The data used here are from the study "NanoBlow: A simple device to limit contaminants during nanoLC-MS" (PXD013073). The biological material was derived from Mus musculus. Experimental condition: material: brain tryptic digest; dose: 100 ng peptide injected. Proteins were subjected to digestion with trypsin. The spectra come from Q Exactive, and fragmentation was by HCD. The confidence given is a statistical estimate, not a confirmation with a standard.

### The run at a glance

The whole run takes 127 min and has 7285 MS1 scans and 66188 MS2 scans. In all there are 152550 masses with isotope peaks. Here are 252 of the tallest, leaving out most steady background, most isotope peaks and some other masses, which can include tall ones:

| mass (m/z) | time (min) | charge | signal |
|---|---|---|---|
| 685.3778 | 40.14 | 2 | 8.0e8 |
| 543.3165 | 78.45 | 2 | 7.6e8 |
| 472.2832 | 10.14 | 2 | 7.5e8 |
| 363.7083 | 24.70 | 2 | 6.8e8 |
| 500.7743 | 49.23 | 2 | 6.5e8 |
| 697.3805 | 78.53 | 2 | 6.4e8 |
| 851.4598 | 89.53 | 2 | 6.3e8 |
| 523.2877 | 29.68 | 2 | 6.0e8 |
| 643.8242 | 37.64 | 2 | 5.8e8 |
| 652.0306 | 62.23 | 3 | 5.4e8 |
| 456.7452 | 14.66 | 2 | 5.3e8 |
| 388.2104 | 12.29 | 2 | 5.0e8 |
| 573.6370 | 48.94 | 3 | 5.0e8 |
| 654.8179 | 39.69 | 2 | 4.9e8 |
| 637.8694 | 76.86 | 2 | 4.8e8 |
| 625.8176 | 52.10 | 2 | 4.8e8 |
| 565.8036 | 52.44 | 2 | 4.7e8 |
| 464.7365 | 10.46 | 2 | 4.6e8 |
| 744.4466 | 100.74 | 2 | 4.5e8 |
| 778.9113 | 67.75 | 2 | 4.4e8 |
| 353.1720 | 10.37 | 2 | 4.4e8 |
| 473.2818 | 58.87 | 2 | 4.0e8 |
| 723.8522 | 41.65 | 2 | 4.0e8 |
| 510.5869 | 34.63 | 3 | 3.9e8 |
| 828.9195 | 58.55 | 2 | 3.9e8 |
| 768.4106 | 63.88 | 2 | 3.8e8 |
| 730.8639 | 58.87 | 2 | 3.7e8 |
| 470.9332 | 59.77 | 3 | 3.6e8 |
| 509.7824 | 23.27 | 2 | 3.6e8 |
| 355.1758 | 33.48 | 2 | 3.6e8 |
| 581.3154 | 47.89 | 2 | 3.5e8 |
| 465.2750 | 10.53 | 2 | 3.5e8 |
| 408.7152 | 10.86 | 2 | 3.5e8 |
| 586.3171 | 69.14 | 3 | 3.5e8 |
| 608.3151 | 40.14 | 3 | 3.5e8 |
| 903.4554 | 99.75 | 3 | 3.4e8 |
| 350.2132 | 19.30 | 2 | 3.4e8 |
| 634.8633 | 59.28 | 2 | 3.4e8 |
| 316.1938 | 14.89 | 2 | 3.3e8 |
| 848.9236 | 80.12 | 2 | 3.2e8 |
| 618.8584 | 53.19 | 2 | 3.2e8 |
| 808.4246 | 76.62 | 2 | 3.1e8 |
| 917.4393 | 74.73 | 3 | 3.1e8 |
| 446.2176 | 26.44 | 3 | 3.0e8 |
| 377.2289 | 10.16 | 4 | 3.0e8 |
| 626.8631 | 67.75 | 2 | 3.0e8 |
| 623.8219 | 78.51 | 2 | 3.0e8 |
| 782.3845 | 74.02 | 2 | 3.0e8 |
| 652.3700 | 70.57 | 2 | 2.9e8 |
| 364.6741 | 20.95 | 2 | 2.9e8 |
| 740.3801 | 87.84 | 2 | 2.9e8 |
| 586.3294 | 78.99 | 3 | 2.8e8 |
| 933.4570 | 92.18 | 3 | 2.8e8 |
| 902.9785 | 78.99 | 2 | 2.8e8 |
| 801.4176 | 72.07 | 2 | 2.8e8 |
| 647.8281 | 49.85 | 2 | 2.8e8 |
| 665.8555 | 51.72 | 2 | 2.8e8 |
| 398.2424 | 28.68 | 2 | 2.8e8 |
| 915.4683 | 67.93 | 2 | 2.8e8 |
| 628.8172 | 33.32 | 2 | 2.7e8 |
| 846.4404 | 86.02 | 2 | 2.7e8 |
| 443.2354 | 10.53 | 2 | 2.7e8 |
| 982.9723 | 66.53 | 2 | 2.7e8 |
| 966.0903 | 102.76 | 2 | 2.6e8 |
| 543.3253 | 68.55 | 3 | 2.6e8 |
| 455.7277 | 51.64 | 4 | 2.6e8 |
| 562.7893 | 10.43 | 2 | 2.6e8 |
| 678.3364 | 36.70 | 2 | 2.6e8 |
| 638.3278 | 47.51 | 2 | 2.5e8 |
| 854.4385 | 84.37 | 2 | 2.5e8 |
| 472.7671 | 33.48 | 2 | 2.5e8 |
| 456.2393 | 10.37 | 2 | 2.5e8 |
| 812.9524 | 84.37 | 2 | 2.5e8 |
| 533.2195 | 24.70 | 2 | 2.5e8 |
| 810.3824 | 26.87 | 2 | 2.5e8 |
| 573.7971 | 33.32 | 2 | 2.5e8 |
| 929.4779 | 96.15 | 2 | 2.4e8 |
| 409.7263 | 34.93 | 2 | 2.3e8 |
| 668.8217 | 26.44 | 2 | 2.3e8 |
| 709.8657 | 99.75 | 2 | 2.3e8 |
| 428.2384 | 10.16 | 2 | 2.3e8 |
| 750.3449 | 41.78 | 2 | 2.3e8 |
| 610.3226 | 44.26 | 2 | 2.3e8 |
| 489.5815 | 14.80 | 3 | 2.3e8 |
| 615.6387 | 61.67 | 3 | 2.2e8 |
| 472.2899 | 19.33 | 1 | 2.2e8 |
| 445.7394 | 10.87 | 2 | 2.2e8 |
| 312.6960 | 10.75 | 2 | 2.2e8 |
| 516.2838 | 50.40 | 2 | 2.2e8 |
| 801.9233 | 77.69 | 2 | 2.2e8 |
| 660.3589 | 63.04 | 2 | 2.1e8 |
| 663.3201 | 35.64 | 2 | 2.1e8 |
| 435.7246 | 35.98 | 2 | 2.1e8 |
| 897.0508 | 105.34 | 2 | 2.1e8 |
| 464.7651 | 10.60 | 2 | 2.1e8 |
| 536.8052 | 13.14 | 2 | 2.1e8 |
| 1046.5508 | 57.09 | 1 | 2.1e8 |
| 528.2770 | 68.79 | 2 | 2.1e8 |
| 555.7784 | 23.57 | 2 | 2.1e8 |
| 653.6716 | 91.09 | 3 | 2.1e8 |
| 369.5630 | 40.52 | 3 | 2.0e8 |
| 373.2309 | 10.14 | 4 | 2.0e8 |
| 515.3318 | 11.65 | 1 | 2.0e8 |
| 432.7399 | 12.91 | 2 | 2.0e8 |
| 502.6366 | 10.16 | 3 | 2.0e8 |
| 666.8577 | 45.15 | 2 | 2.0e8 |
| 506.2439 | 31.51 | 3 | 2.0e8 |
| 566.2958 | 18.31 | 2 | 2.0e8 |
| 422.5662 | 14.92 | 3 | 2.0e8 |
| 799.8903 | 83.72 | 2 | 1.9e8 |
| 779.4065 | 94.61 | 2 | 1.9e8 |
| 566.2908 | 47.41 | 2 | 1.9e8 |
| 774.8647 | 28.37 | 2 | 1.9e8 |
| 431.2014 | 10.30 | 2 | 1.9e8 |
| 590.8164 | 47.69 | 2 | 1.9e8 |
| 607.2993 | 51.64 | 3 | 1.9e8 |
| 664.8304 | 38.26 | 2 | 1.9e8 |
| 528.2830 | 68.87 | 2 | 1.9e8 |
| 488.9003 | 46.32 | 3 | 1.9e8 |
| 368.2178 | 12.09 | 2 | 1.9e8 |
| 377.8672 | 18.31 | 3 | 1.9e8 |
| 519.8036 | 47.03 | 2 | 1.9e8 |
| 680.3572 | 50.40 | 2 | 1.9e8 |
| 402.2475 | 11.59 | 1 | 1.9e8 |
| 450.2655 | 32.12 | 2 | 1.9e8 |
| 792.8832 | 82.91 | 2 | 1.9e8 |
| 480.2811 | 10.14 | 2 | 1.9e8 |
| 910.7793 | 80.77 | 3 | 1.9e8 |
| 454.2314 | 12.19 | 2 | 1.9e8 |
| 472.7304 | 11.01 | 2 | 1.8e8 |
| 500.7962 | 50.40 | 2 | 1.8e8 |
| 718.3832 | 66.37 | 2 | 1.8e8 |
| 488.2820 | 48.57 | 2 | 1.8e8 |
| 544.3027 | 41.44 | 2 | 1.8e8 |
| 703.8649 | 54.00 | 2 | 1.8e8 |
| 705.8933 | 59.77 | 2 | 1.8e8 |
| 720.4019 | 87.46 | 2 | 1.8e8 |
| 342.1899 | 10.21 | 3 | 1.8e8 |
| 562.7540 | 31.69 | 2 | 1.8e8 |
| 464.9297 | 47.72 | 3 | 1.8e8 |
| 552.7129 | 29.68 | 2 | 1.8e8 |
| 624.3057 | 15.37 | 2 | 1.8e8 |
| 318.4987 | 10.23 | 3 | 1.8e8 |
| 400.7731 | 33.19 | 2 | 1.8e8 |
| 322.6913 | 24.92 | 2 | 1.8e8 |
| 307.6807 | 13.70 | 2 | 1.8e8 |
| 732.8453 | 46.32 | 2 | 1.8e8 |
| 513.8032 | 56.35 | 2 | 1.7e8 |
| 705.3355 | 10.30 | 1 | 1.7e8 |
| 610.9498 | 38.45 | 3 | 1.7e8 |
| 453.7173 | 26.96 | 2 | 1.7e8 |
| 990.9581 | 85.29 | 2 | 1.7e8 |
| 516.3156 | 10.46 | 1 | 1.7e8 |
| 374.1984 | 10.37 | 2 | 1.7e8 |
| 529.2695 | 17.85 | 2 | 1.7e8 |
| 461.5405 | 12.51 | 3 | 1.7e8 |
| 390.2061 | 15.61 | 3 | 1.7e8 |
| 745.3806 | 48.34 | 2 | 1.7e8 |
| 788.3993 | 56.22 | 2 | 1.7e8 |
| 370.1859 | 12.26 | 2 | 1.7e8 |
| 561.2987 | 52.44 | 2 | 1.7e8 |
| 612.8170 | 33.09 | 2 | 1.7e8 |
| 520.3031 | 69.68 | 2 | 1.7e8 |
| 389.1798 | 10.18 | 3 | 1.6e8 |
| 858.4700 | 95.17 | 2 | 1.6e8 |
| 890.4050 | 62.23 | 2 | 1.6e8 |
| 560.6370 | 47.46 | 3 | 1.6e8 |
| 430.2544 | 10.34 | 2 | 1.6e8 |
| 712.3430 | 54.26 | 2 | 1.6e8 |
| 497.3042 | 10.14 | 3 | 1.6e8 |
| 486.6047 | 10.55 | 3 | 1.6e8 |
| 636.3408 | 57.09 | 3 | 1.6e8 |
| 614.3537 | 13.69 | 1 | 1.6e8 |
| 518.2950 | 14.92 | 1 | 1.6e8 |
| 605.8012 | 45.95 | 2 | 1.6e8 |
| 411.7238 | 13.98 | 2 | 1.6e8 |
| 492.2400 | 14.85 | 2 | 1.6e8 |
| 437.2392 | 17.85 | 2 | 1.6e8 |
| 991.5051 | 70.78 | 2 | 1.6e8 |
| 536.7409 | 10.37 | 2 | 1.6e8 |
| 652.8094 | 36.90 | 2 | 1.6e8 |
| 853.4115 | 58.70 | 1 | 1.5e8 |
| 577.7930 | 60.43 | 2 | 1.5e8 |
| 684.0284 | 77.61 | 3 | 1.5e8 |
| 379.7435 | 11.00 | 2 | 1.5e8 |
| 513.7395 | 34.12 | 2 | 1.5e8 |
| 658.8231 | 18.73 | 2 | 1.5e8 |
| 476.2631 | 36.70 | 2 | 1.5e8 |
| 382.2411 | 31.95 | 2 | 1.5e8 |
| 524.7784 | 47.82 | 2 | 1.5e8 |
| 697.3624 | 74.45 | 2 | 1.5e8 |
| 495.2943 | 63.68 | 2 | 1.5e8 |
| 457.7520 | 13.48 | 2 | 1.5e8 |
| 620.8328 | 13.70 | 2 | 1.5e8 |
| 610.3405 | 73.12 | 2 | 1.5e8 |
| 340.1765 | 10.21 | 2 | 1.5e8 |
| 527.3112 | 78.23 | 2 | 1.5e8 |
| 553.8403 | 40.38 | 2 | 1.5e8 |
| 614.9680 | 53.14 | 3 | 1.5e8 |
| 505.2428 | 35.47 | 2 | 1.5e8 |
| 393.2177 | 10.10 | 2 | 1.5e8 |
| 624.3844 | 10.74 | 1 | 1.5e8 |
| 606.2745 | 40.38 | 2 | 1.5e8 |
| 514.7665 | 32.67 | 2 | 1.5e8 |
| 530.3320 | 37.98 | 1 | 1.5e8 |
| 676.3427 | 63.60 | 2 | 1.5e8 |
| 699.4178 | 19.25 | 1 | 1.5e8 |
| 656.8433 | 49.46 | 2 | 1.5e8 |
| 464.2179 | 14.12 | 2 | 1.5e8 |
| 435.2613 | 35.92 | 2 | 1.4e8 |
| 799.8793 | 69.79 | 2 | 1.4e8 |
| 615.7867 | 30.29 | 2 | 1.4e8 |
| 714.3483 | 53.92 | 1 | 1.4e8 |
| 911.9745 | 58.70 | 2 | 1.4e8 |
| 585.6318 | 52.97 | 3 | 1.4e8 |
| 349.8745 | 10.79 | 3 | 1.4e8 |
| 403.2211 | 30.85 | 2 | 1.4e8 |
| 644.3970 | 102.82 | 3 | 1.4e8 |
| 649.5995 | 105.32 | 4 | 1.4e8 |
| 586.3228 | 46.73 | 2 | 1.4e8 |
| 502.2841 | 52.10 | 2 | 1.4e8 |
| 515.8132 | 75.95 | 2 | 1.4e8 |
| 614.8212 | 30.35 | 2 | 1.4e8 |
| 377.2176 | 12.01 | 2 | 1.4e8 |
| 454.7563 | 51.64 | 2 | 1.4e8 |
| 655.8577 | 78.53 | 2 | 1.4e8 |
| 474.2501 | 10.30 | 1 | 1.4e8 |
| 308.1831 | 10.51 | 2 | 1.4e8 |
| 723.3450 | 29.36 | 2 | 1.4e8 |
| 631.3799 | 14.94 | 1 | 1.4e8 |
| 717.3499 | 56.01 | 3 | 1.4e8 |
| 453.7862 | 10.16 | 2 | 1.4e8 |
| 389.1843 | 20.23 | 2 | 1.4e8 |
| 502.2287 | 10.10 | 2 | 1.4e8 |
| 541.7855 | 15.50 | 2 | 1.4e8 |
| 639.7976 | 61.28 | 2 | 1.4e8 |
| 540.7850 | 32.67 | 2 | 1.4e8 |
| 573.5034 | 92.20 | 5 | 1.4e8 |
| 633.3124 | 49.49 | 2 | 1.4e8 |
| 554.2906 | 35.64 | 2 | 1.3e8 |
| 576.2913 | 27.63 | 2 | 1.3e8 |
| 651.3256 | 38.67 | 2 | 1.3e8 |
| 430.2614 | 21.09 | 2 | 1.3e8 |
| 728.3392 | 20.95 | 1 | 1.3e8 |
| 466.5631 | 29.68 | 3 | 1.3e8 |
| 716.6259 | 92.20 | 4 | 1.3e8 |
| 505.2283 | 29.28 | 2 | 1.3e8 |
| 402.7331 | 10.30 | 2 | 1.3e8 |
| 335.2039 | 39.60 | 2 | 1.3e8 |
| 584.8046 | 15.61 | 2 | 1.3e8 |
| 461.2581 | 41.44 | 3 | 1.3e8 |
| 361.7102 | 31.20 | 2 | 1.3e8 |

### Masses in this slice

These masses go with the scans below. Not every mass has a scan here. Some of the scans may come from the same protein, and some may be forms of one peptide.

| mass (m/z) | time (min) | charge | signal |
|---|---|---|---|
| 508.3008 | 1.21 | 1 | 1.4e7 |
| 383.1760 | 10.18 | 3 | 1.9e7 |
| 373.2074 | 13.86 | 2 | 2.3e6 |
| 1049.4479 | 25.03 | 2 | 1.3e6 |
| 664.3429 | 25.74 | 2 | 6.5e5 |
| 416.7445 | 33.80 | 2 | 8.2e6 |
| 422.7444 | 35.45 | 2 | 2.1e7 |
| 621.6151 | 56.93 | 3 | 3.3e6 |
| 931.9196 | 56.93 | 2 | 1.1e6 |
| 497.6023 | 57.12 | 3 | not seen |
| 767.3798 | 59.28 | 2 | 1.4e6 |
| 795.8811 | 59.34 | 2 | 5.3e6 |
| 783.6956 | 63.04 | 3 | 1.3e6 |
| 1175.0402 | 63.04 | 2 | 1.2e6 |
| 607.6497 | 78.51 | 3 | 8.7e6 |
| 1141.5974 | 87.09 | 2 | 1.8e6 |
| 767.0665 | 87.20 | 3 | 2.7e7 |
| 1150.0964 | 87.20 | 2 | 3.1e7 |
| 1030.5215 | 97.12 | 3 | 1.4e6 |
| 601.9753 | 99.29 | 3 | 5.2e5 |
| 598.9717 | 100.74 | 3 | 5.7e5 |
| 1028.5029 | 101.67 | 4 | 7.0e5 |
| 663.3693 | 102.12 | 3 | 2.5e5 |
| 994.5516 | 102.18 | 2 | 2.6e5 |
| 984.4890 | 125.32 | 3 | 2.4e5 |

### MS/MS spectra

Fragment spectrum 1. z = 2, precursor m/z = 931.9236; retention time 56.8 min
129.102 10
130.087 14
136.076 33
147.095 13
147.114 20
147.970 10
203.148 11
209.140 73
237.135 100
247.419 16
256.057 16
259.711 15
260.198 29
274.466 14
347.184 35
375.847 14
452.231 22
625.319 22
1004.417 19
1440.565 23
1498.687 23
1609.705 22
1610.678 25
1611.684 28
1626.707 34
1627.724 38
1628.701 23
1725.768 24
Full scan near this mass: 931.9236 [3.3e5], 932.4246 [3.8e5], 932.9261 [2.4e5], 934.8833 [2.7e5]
Proposed peptides:
- HVQSMYEEAYSDYLK (0.99)
Peak assignments:
129.102 → y1-H2O
130.087 → y1-NH3
136.076 → imm Y
147.114 → y1
209.140 → a2
237.135 → b2
260.198 → y2
347.184 → b3-H2O
452.231 → b4
625.319 → y5
1004.417 → b8
1440.565 → b12
1626.707 → y13
1627.724 → y13 13C
1725.768 → y14

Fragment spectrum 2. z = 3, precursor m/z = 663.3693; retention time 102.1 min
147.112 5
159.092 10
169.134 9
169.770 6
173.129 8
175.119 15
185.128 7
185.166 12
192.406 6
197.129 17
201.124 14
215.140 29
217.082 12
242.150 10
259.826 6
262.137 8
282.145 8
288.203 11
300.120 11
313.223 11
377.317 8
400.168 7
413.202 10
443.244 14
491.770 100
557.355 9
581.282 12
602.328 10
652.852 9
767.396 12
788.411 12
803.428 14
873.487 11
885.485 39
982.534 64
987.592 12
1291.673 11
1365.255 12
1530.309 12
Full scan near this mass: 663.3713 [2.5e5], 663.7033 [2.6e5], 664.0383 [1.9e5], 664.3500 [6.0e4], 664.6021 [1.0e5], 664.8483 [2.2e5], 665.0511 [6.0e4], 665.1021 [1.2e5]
Proposed peptides:
- TDTLLYSVLPPSVANELR (0.90)
Peak assignments:
175.119 → y1
197.129 → internal TL-H2O
215.140 → internal TL
217.082 → b2
282.145 → internal PPS
288.203 → y2
300.120 → b3-H2O
413.202 → b4-H2O
443.244 → y8(2+)
491.770 → y9(2+)
602.328 → y5
885.485 → y8
982.534 → y9

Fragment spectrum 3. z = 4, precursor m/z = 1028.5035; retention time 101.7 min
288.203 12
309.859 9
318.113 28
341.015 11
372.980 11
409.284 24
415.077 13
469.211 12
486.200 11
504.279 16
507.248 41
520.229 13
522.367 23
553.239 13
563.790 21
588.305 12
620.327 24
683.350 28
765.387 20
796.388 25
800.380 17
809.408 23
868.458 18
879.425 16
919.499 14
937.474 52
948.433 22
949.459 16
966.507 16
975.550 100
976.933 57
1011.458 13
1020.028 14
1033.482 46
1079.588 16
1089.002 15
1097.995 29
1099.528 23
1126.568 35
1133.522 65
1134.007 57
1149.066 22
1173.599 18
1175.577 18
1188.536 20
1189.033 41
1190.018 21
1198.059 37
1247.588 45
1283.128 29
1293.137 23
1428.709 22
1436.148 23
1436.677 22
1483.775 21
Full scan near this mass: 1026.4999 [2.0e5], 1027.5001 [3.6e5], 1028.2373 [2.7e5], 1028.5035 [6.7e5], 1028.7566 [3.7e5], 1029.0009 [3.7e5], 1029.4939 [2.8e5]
Proposed peptides:
- LPC(+57.02)SFVTHALLGSYAVQAELGDYDAEEHVGNYVSELR at M+1 (0.85)
- other (0.15)
Peak assignments:
288.203 → y2
504.279 → y4
507.248 → b9(2+)
563.790 → b10(2+)
620.327 → b11(2+)
683.350 → b13-H2O(2+)
800.380 → y14-H2O(2+)
809.408 → b15(2+)
937.474 → y8
948.433 → y16(2+)
976.933 → y17(2+)
1033.482 → y18(2+)
1089.002 → y19-H2O(2+)
1097.995 → y19(2+)
1126.568 → b10
1133.522 → y20(2+)
1173.599 → y10
1188.536 → y21-H2O(2+)
1189.033 → y21-NH3(2+)
1436.148 → y26(2+)

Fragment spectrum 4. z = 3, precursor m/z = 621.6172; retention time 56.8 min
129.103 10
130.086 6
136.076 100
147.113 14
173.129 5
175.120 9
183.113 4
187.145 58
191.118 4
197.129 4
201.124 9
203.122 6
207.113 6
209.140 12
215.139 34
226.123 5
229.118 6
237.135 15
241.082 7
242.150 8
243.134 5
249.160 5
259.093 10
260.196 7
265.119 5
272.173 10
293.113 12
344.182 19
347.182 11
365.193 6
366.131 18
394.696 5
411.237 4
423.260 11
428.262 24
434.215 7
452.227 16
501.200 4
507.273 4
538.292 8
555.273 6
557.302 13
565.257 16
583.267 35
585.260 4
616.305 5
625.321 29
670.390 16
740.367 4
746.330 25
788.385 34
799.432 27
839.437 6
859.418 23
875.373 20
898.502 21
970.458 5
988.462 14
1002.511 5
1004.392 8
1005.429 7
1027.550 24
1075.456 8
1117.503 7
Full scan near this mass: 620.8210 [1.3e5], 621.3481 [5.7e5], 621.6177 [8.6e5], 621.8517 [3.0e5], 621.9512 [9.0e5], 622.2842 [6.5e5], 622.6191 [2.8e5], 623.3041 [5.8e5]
The same neutral mass as scan 1, at another charge and at about the same time. The peaks in common include that scan's b2, b4, y1, y2 and y5.
Proposed peptides:
- HVQSMYEEAYSDYLK (0.99)
Peak assignments:
129.103 → y1-H2O
130.086 → y1-NH3
136.076 → imm Y
147.113 → y1
209.140 → a2
237.135 → b2
241.082 → internal EE-H2O
259.093 → internal EE
260.196 → y2
265.119 → internal YE-CO
293.113 → internal YE
347.182 → b3-H2O
365.193 → b3
366.131 → internal YSD
394.696 → y6(2+)
423.260 → y3
434.215 → b4-H2O
452.227 → b4
538.292 → y4
555.273 → a5
565.257 → b5-H2O
583.267 → b5
625.321 → y5
746.330 → b6
788.385 → y6
859.418 → y7
875.373 → b7
970.458 → y8-H2O
988.462 → y8
1075.456 → b9
1117.503 → y9

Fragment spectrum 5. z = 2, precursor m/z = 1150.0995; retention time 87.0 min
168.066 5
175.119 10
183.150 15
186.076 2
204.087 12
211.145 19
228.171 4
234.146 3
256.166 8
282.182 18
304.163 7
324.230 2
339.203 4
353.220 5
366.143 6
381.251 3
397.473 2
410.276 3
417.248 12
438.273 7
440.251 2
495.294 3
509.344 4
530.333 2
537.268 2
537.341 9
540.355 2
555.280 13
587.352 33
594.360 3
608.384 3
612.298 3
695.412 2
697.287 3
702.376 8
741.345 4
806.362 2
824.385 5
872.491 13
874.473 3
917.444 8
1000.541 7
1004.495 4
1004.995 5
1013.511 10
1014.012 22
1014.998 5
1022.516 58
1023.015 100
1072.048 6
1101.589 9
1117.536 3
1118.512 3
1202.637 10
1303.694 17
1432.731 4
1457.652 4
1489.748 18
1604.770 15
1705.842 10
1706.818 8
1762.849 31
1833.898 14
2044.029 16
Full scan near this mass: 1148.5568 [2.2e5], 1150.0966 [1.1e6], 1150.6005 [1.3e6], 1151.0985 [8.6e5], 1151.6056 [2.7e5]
Proposed peptides:
- GVVPLAGTDGETTTQGLDGLLER (0.99)
Peak assignments:
175.119 → y1
183.150 → internal PL-CO
211.145 → internal PL
228.171 → a3
256.166 → b3
282.182 → internal PLA
304.163 → y2
339.203 → internal PLAG
353.220 → b4
381.251 → internal VPLA
417.248 → y3
440.251 → internal PLAGT
509.344 → a6
530.333 → y4
537.341 → b6
555.280 → internal PLAGTD
587.352 → y5
594.360 → b7
695.412 → b8
702.376 → y6
872.491 → y8
917.444 → y18(2+)
1000.541 → y9
1013.511 → y20-H2O(2+)
1014.012 → y20-NH3(2+)
1022.516 → y20(2+)
1023.015 → y20(2+) 13C
1072.048 → y21(2+)
1101.589 → y10
1202.637 → y11
1303.694 → y12
1432.731 → y13
1489.748 → y14
1604.770 → y15
1705.842 → y16
1762.849 → y17
1833.898 → y18
2044.029 → y20

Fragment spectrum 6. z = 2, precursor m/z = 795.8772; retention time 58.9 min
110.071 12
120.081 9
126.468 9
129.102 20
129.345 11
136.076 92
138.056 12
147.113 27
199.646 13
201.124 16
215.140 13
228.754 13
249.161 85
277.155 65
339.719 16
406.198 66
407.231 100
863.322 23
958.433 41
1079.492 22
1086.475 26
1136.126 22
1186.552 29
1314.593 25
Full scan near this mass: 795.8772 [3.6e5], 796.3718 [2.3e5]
Proposed peptides:
- YLEVQYEC(+57.02)VPYK (0.99)
Peak assignments:
129.102 → y1-H2O
136.076 → imm Y
147.113 → y1
249.161 → a2
277.155 → b2
406.198 → b3
407.231 → y3
958.433 → y7
1314.593 → y10

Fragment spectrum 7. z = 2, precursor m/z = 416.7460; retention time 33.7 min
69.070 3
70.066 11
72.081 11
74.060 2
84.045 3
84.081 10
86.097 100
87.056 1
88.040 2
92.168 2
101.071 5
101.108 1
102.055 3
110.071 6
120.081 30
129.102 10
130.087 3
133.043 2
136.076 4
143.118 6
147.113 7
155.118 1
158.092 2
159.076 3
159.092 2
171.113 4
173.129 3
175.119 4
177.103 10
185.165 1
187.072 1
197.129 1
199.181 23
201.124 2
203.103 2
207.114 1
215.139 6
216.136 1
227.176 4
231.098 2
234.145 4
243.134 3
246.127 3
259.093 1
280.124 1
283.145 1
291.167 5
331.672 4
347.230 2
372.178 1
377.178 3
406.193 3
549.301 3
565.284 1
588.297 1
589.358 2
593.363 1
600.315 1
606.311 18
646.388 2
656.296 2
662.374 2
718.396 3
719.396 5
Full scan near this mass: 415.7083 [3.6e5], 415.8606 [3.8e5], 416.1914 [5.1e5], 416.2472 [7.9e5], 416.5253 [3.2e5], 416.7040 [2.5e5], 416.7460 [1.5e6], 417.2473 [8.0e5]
Proposed peptides:
- IISLDGSK (0.99)
Peak assignments:
84.081 → imm K-NH3
86.097 → imm L/I
88.040 → imm D
101.108 → imm K
129.102 → y1-H2O
130.087 → y1-NH3
147.113 → y1
173.129 → internal IS-CO
199.181 → a2
201.124 → internal IS
216.136 → y2-H2O
227.176 → b2
234.145 → y2
291.167 → y3
406.193 → y4
588.297 → y6-H2O
606.311 → y6
719.396 → y7

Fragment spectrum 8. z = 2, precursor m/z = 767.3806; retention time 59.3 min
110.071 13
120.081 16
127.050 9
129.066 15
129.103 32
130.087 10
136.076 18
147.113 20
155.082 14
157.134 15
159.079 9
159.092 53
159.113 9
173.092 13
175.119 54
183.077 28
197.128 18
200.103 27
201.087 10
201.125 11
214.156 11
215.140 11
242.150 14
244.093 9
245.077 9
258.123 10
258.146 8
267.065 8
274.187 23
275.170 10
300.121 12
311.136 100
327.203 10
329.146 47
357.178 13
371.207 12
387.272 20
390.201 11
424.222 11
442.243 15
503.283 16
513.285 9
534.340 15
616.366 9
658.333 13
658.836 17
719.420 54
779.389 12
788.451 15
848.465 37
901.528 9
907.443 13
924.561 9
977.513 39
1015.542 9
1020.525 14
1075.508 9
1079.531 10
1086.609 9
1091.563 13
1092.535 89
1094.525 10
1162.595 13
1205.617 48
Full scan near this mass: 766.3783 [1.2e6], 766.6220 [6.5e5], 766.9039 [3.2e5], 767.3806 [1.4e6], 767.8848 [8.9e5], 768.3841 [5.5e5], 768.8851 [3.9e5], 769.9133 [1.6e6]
Proposed peptides:
- EAQLDEEGQFLVR (0.99)
Peak assignments:
120.081 → imm F
173.092 → a2
175.119 → y1
183.077 → b2-H2O
200.103 → internal AQ
201.087 → b2
214.156 → internal QL-CO
242.150 → internal QL
245.077 → internal DE
274.187 → y2
311.136 → b3-H2O
329.146 → b3
357.178 → internal QLD
387.272 → y3
424.222 → b4-H2O
534.340 → y4
658.333 → y11-H2O(2+)
658.836 → y11-H2O(2+) 13C
719.420 → y6
848.465 → y7
977.513 → y8
1075.508 → y9-NH3
1092.535 → y9
1205.617 → y10
Apparently also in the isolation window: GSEGDGQITAILDQK [z=2] - y1 147.113, y2 275.170, y3 390.201, y4 503.283, y5 616.366, y7 788.451, y10 1086.609

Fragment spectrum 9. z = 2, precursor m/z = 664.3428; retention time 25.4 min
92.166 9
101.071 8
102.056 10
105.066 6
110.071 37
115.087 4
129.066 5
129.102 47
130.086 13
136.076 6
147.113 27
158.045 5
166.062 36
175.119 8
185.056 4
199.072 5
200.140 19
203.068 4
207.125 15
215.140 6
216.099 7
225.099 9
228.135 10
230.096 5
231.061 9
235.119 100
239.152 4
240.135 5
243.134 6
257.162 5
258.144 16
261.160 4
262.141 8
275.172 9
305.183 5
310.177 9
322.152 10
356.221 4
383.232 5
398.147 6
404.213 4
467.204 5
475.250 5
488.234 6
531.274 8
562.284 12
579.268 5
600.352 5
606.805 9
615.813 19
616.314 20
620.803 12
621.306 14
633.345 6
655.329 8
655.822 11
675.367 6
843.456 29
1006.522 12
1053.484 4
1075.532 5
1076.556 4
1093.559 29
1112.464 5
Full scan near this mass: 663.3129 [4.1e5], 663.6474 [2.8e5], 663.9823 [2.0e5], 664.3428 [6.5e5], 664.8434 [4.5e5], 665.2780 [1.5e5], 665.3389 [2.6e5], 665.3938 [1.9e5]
Proposed peptides:
- PHSYPALSAEQK (0.99)
Peak assignments:
101.071 → imm Q
102.056 → imm E
110.071 → imm H
129.102 → y1-H2O
130.086 → y1-NH3
136.076 → imm Y
147.113 → y1
207.125 → a2
225.099 → internal HS
235.119 → b2
257.162 → y2-H2O
258.144 → y2-NH3
275.172 → y2
322.152 → b3
404.213 → y3
467.204 → b4-H2O
475.250 → y4
562.284 → y5
606.805 → y11-H2O(2+)
615.813 → y11(2+)
616.314 → y11(2+) 13C
655.329 → prec-H2O(2+)
655.822 → prec-NH3(2+)
675.367 → y6
843.456 → y8
1006.522 → y9
1075.532 → y10-H2O
1093.559 → y10

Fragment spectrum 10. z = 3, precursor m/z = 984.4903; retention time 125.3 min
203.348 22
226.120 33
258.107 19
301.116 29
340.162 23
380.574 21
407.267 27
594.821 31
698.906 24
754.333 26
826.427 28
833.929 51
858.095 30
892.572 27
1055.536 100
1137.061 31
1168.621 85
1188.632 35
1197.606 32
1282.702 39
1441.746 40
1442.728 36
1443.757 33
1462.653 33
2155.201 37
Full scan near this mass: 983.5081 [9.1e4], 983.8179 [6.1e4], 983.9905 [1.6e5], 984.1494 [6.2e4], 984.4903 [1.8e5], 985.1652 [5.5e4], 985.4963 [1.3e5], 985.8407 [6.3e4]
Proposed peptides:
- AEAHFSLVHYAGTVDYNITGWLDKNK at M+2 (0.55)
- other (0.45)
Peak assignments:
594.821 → y10(2+)
833.929 → y14(2+)
1188.632 → y10
1197.606 → y21(2+)

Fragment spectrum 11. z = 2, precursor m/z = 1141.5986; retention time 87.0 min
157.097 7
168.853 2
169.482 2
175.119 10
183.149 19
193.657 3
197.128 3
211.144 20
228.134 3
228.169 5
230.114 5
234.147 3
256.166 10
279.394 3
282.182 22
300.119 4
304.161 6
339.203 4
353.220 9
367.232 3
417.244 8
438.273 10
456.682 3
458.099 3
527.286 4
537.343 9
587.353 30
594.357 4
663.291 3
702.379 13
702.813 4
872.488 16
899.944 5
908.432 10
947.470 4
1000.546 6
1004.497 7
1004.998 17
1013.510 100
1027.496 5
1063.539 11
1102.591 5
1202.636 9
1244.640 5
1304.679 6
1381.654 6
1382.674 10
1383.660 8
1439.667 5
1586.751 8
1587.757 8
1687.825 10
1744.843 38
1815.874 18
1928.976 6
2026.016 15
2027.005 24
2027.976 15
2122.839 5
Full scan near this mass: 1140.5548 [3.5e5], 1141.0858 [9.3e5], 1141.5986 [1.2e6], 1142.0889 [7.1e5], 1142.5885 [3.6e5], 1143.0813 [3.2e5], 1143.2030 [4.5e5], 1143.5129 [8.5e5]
Proposed peptides: unassigned

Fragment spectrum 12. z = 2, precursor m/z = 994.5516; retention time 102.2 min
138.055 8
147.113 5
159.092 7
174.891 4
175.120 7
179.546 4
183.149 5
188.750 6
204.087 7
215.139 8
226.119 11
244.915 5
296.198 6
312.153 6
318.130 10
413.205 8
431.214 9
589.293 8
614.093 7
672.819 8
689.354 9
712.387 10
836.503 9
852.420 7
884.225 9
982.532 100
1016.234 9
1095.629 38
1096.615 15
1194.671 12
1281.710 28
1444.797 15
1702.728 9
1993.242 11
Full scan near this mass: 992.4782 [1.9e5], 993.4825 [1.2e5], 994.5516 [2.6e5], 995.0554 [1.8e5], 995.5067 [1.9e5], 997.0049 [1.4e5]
Proposed peptides:
- TDTLLYSVLPPSVANELR (0.90)
Peak assignments:
175.120 → y1
215.139 → internal TL
318.130 → b3
413.205 → b4-H2O
431.214 → b4
689.354 → b6-H2O
982.532 → y9
1095.629 → y10
1194.671 → y11
1281.710 → y12
1444.797 → y13

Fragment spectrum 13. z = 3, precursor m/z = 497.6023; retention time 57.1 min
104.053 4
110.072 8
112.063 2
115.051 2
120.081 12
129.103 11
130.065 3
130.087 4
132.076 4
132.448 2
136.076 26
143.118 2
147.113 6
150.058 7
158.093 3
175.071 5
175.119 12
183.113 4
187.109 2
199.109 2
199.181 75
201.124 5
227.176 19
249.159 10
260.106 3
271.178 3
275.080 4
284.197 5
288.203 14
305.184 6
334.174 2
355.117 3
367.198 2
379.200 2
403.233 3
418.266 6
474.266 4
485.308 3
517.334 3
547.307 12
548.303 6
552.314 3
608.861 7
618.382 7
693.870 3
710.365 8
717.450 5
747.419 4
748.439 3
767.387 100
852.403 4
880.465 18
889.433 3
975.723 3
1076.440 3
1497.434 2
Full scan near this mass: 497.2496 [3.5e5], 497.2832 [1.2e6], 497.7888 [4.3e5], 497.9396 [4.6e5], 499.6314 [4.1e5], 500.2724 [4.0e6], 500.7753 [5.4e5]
Proposed peptides:
- NC(+57.02)IDKIETVISAK (0.90)
Peak assignments:
129.103 → y1-H2O
130.087 → y1-NH3
147.113 → y1
201.124 → y2-NH3
275.080 → b2
305.184 → y3
418.266 → y4
517.334 → y5
552.314 → y10(2+)
608.861 → y11(2+)
618.382 → y6
747.419 → y7
Apparently also in the isolation window: ILGYMQLR [z=2] - y1 175.119, b2 227.176, b3 284.197, y2 288.203, y5 710.365, y6 767.387, y7 880.465

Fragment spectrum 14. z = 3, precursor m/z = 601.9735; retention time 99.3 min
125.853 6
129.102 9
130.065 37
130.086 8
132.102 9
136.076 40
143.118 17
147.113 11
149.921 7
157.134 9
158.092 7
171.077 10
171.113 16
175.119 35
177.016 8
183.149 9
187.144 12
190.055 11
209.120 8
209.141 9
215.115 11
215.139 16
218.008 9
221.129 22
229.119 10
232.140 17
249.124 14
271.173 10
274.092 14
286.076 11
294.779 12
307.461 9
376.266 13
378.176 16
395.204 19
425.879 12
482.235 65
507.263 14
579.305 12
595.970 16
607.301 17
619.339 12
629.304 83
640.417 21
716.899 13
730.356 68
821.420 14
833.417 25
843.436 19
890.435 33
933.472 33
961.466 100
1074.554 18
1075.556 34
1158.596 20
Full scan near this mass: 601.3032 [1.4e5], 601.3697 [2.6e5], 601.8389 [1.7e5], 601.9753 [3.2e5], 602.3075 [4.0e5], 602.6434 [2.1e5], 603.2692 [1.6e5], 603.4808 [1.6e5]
Proposed peptides:
- C(+39.99)PLPRPWALTFSYGR (0.70)
- other (0.30)
Peak assignments:
136.076 → imm Y
158.092 → y1-NH3
175.119 → y1
187.144 → internal LT-CO
215.115 → y2-NH3
215.139 → internal LT
221.129 → internal TF-CO
232.140 → y2
249.124 → internal TF
378.176 → y3-NH3
395.204 → y3
482.235 → y4
579.305 → b10-H2O(2+)
595.970 → prec-H2O(3+)
607.301 → b5
629.304 → y5
730.356 → y6
843.436 → y7
890.435 → b7
933.472 → a8
961.466 → b8
1074.554 → b9

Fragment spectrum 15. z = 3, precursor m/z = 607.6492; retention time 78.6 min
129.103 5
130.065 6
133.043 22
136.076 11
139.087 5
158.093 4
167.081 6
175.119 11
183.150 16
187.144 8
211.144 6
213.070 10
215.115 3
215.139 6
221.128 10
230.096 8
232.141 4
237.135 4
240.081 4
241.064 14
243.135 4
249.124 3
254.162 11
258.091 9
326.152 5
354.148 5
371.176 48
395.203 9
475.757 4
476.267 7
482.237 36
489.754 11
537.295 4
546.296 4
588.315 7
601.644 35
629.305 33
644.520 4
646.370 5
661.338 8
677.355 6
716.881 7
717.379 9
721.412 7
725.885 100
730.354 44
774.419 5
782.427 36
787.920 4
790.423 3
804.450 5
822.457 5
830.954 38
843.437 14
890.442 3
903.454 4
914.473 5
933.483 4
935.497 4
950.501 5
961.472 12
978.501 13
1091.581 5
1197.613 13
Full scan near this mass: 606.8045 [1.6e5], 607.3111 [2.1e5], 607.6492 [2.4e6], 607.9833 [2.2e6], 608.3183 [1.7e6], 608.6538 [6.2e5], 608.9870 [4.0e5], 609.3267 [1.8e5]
Proposed peptides:
- C(+57.02)PLPRPWALTFSYGR (0.99)
Peak assignments:
133.043 → a1
136.076 → imm Y
158.093 → y1-NH3
175.119 → y1
183.150 → internal PL-CO
187.144 → internal LT-CO
211.144 → internal PL
215.115 → y2-NH3
215.139 → internal LT
221.128 → internal TF-CO
230.096 → a2
232.141 → y2
240.081 → b2-H2O
249.124 → internal TF
254.162 → internal PR
258.091 → b2
371.176 → b3
395.203 → y3
482.237 → y4
489.754 → b8(2+)
537.295 → b9-H2O(2+)
546.296 → b9(2+)
601.644 → prec-H2O(3+)
629.305 → y5
677.355 → y11(2+)
716.881 → y12-H2O(2+)
717.379 → y12-H2O(2+) 13C
721.412 → internal PRPWAL
725.885 → y12(2+)
730.354 → y6
782.427 → y13(2+)
830.954 → y14(2+)
843.437 → y7
890.442 → b7-NH3
914.473 → y8
950.501 → a8
961.472 → b8-NH3
978.501 → b8
1091.581 → b9
1197.613 → y10
Apparently also in the isolation window: RFDEILEASDGIMVAR [z=3] - y4 476.267, y6 646.370, b6 774.419, b7 903.454

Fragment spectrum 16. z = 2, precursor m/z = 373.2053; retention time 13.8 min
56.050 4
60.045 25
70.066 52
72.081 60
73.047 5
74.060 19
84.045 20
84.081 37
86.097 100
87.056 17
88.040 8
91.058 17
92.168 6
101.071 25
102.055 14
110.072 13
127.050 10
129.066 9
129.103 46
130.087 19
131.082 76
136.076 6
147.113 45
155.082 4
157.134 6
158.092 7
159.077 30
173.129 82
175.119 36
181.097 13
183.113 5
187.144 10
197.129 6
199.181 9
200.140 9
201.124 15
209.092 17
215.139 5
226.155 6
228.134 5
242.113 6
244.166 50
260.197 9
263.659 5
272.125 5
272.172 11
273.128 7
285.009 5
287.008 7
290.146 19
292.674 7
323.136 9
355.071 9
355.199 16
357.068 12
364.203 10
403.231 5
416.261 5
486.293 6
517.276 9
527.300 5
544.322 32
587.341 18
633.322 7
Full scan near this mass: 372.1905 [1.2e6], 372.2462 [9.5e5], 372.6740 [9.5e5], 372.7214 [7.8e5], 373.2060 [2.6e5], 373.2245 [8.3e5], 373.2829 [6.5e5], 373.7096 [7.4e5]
Proposed peptides:
- SATIEPK (0.90)
Peak assignments:
60.045 → a1
70.066 → imm P
74.060 → imm T
84.045 → imm E-H2O
84.081 → imm K-NH3
86.097 → imm L/I
102.055 → imm E
129.103 → y1-H2O
130.087 → y1-NH3
131.082 → a2
147.113 → y1
159.077 → b2
226.155 → y2-H2O
242.113 → b3-H2O
244.166 → y2
355.199 → b4-H2O
364.203 → prec-H2O(2+)
486.293 → y4
587.341 → y5

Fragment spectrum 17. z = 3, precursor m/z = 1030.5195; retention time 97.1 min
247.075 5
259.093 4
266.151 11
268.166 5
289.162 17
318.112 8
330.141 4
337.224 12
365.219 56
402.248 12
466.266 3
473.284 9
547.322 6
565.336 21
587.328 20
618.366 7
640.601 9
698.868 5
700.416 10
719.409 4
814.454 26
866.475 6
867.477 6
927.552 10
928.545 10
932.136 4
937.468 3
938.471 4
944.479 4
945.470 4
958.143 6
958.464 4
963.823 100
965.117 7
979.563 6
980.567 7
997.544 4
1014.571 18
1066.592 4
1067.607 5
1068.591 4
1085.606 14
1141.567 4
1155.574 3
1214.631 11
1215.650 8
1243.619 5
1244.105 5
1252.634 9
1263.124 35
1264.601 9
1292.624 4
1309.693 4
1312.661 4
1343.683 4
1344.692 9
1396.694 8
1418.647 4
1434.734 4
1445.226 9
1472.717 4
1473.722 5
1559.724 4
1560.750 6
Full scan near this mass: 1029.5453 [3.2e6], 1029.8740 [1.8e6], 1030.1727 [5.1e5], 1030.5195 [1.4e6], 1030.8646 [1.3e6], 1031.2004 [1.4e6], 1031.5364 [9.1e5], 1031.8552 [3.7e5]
Proposed peptides:
- TVPPAVPGVTFLSGGQSEEEASLNLNAINR, carrying a sodium ion in place of a proton (+21.982 Da) at an undetermined site (0.90)
Peak assignments:
259.093 → internal EE
266.151 → internal PPA
268.166 → internal PAV
289.162 → y2
330.141 → internal SGGQ
365.219 → internal VPPA
402.248 → y3
466.266 → b5
473.284 → y4
547.322 → b6-H2O
565.336 → b6
587.328 → y5
700.416 → y6
719.409 → b8
814.454 → y7
927.552 → y8
963.823 → y28(3+)
997.544 → y9-NH3
1014.571 → y9
1066.592 → b11
1067.607 → y10-H2O
1068.591 → y10-NH3
1085.606 → y10
1263.124 → y24(2+)
1312.661 → y25(2+)
1343.683 → y12
1396.694 → y27(2+)
1445.226 → y28(2+)

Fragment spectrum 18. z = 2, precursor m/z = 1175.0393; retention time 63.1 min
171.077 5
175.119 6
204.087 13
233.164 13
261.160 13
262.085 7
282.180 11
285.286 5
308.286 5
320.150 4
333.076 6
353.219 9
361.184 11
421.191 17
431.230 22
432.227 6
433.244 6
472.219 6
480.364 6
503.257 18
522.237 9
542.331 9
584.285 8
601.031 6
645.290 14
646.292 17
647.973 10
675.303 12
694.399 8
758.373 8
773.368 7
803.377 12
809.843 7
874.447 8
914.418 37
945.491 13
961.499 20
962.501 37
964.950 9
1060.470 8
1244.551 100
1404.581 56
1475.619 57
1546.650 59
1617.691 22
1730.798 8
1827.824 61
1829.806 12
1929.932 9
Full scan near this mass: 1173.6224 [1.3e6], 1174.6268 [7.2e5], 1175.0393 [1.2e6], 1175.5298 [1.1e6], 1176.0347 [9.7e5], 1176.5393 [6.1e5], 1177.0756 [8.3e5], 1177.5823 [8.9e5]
Proposed peptides:
- FLC(+57.02)TPLAAAC(+57.02)PSGAEQGDAAGER (0.99)
Peak assignments:
175.119 → y1
233.164 → a2
261.160 → b2
262.085 → internal C(+57.02)T
282.180 → internal PLA
353.219 → internal PLAA
361.184 → y3
421.191 → b3
472.219 → internal LC(+57.02)TP
503.257 → y5
522.237 → b4
584.285 → internal PLAAAC(+57.02)
675.303 → y7
874.447 → b8
914.418 → y19(2+)
945.491 → b9
964.950 → y20(2+)
1060.470 → y11
1244.551 → y13
1404.581 → y14
1475.619 → y15
1546.650 → y16
1617.691 → y17
1827.824 → y19

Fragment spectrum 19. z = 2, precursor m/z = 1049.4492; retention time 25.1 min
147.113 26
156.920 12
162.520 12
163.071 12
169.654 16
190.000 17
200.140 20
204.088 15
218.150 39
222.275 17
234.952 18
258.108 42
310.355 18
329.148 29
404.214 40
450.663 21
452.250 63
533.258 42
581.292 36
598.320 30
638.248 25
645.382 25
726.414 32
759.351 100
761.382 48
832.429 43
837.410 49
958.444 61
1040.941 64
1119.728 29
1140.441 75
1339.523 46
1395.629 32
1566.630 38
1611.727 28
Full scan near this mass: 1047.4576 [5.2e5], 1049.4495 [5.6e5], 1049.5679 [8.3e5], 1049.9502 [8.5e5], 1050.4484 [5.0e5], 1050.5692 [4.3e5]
Proposed peptides:
- AGEASAESTGAADGAAPEEGEAK with a sodium ion in place of a proton (+21.982 Da); the site is not settled (0.40)
- other (0.60)
Peak assignments:
147.113 → y1
200.140 → y2-H2O
218.150 → y2
258.108 → b3
329.148 → b4
404.214 → y4
533.258 → y5
638.248 → b7
759.351 → y7
958.444 → y10
1040.941 → prec-NH3(2+)
1140.441 → b13
1339.523 → b16

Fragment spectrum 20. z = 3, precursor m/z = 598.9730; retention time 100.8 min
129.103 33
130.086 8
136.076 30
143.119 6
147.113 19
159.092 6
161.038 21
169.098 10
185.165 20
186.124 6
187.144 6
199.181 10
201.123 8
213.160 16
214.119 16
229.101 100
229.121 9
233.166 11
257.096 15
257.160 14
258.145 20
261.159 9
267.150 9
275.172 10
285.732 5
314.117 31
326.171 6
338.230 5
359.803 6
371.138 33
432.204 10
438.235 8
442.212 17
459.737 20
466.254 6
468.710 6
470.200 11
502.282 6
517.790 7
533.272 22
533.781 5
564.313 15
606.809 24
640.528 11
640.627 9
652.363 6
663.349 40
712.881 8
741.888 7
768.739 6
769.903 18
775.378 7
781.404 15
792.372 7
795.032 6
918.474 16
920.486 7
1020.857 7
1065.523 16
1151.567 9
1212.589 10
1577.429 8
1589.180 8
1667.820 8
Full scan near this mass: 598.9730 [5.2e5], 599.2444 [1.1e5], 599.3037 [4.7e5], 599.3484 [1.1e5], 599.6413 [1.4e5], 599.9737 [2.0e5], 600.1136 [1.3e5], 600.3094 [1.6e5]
Proposed peptides:
- C(+39.99)IGGVIFFHETLYQK (0.75)
- other (0.25)
Peak assignments:
129.103 → y1-H2O
130.086 → y1-NH3
136.076 → imm Y
147.113 → y1
185.165 → internal VI-CO
213.160 → internal VI
214.119 → internal GGV
229.101 → a2
233.166 → internal IF-CO
257.096 → b2
257.160 → y2-H2O
258.145 → y2-NH3
261.159 → internal IF
275.172 → y2
314.117 → b3
371.138 → b4
432.204 → internal FFH
438.235 → y3
459.737 → y7(2+)
533.272 → y8(2+)
606.809 → y9(2+)
652.363 → y5
663.349 → y10(2+)
712.881 → y11(2+)
769.903 → y13(2+)
781.404 → y6
918.474 → y7

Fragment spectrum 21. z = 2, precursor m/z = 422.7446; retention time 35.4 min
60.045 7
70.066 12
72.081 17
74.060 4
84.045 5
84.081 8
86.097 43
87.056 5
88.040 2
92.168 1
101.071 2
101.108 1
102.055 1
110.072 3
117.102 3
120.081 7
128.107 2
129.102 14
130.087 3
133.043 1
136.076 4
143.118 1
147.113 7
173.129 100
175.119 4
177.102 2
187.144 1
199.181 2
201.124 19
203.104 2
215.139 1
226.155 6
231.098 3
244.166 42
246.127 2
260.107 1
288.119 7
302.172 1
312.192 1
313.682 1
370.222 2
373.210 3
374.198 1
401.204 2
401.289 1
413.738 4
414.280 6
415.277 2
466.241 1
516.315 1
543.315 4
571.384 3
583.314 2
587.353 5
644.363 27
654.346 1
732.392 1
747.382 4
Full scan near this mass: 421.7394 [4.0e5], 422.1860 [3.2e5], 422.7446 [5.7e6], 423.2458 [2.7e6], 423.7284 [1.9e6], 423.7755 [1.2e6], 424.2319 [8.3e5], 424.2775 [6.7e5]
Proposed peptides: no peptide assigned

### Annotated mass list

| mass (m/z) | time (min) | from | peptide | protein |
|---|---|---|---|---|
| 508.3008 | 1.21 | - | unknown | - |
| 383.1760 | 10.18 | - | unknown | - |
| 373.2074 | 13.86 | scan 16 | SATIEPK | Gabra1 |
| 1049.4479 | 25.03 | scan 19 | AGEASAESTGAADGAAPEEGEAK with a sodium ion in place of a proton (+21.982 Da); the site is not settled (only a guess) | Basp1, if the peptide is right |
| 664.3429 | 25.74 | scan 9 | PHSYPALSAEQK | Aldoc |
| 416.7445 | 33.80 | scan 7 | IISLDGSK | Homer1 |
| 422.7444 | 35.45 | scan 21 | unknown | - |
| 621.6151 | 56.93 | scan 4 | HVQSMYEEAYSDYLK | Tspan2 |
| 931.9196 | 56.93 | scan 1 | HVQSMYEEAYSDYLK | Tspan2 |
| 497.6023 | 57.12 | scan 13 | NC(+57.02)IDKIETVISAK | Tspan2 |
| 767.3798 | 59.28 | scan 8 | EAQLDEEGQFLVR | Gucy1b1 |
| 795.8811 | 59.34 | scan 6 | YLEVQYEC(+57.02)VPYK | Adgrl3 |
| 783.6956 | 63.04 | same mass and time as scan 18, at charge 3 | FLC(+57.02)TPLAAAC(+57.02)PSGAEQGDAAGER | Nptxr |
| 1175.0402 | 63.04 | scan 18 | FLC(+57.02)TPLAAAC(+57.02)PSGAEQGDAAGER | Nptxr |
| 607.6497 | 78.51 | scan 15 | C(+57.02)PLPRPWALTFSYGR | Aldoc |
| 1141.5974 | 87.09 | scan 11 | unknown | - |
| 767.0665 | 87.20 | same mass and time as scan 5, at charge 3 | GVVPLAGTDGETTTQGLDGLLER | Aldoc |
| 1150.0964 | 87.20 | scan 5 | GVVPLAGTDGETTTQGLDGLLER | Aldoc |
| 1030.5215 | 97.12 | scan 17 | TVPPAVPGVTFLSGGQSEEEASLNLNAINR with a sodium ion in place of a proton (+21.982 Da); the site is not settled | Aldoc |
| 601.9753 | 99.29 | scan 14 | C(+39.99)PLPRPWALTFSYGR (uncertain) | Aldoc, if the peptide is right |
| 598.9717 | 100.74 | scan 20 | C(+39.99)IGGVIFFHETLYQK (uncertain) | Aldoc, if the peptide is right |
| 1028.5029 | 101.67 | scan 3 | LPC(+57.02)SFVTHALLGSYAVQAELGDYDAEEHVGNYVSELR at M+1 | Epb41l1 |
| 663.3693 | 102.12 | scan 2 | TDTLLYSVLPPSVANELR | Gucy1b1 |
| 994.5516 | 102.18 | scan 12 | TDTLLYSVLPPSVANELR | Gucy1b1 |
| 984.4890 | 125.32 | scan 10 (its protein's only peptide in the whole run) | AEAHFSLVHYAGTVDYNITGWLDKNK at M+2 (uncertain) | Myh8, if the peptide is right (rests on one peptide) |

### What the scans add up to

- Scans 1, 4 and 13: 2 peptides of Tetraspanin-2 (Tspan2, Q922J6). These scans cover residues 119-133 and 173-185 of its 221 residues.
- Scans 2, 8 and 12: 2 peptides of Guanylate cyclase soluble subunit beta-1 (Gucy1b1, O54865). These scans cover residues 28-40 and 390-407 of its 620 residues.
- Scans 5, 9, 15 and 17: 4 peptides of Fructose-bisphosphate aldolase C (Aldoc, P05063). These scans cover residues 2-13, 112-134 and 260-304 of its 363 residues. Scans 14 and 20 may belong here too.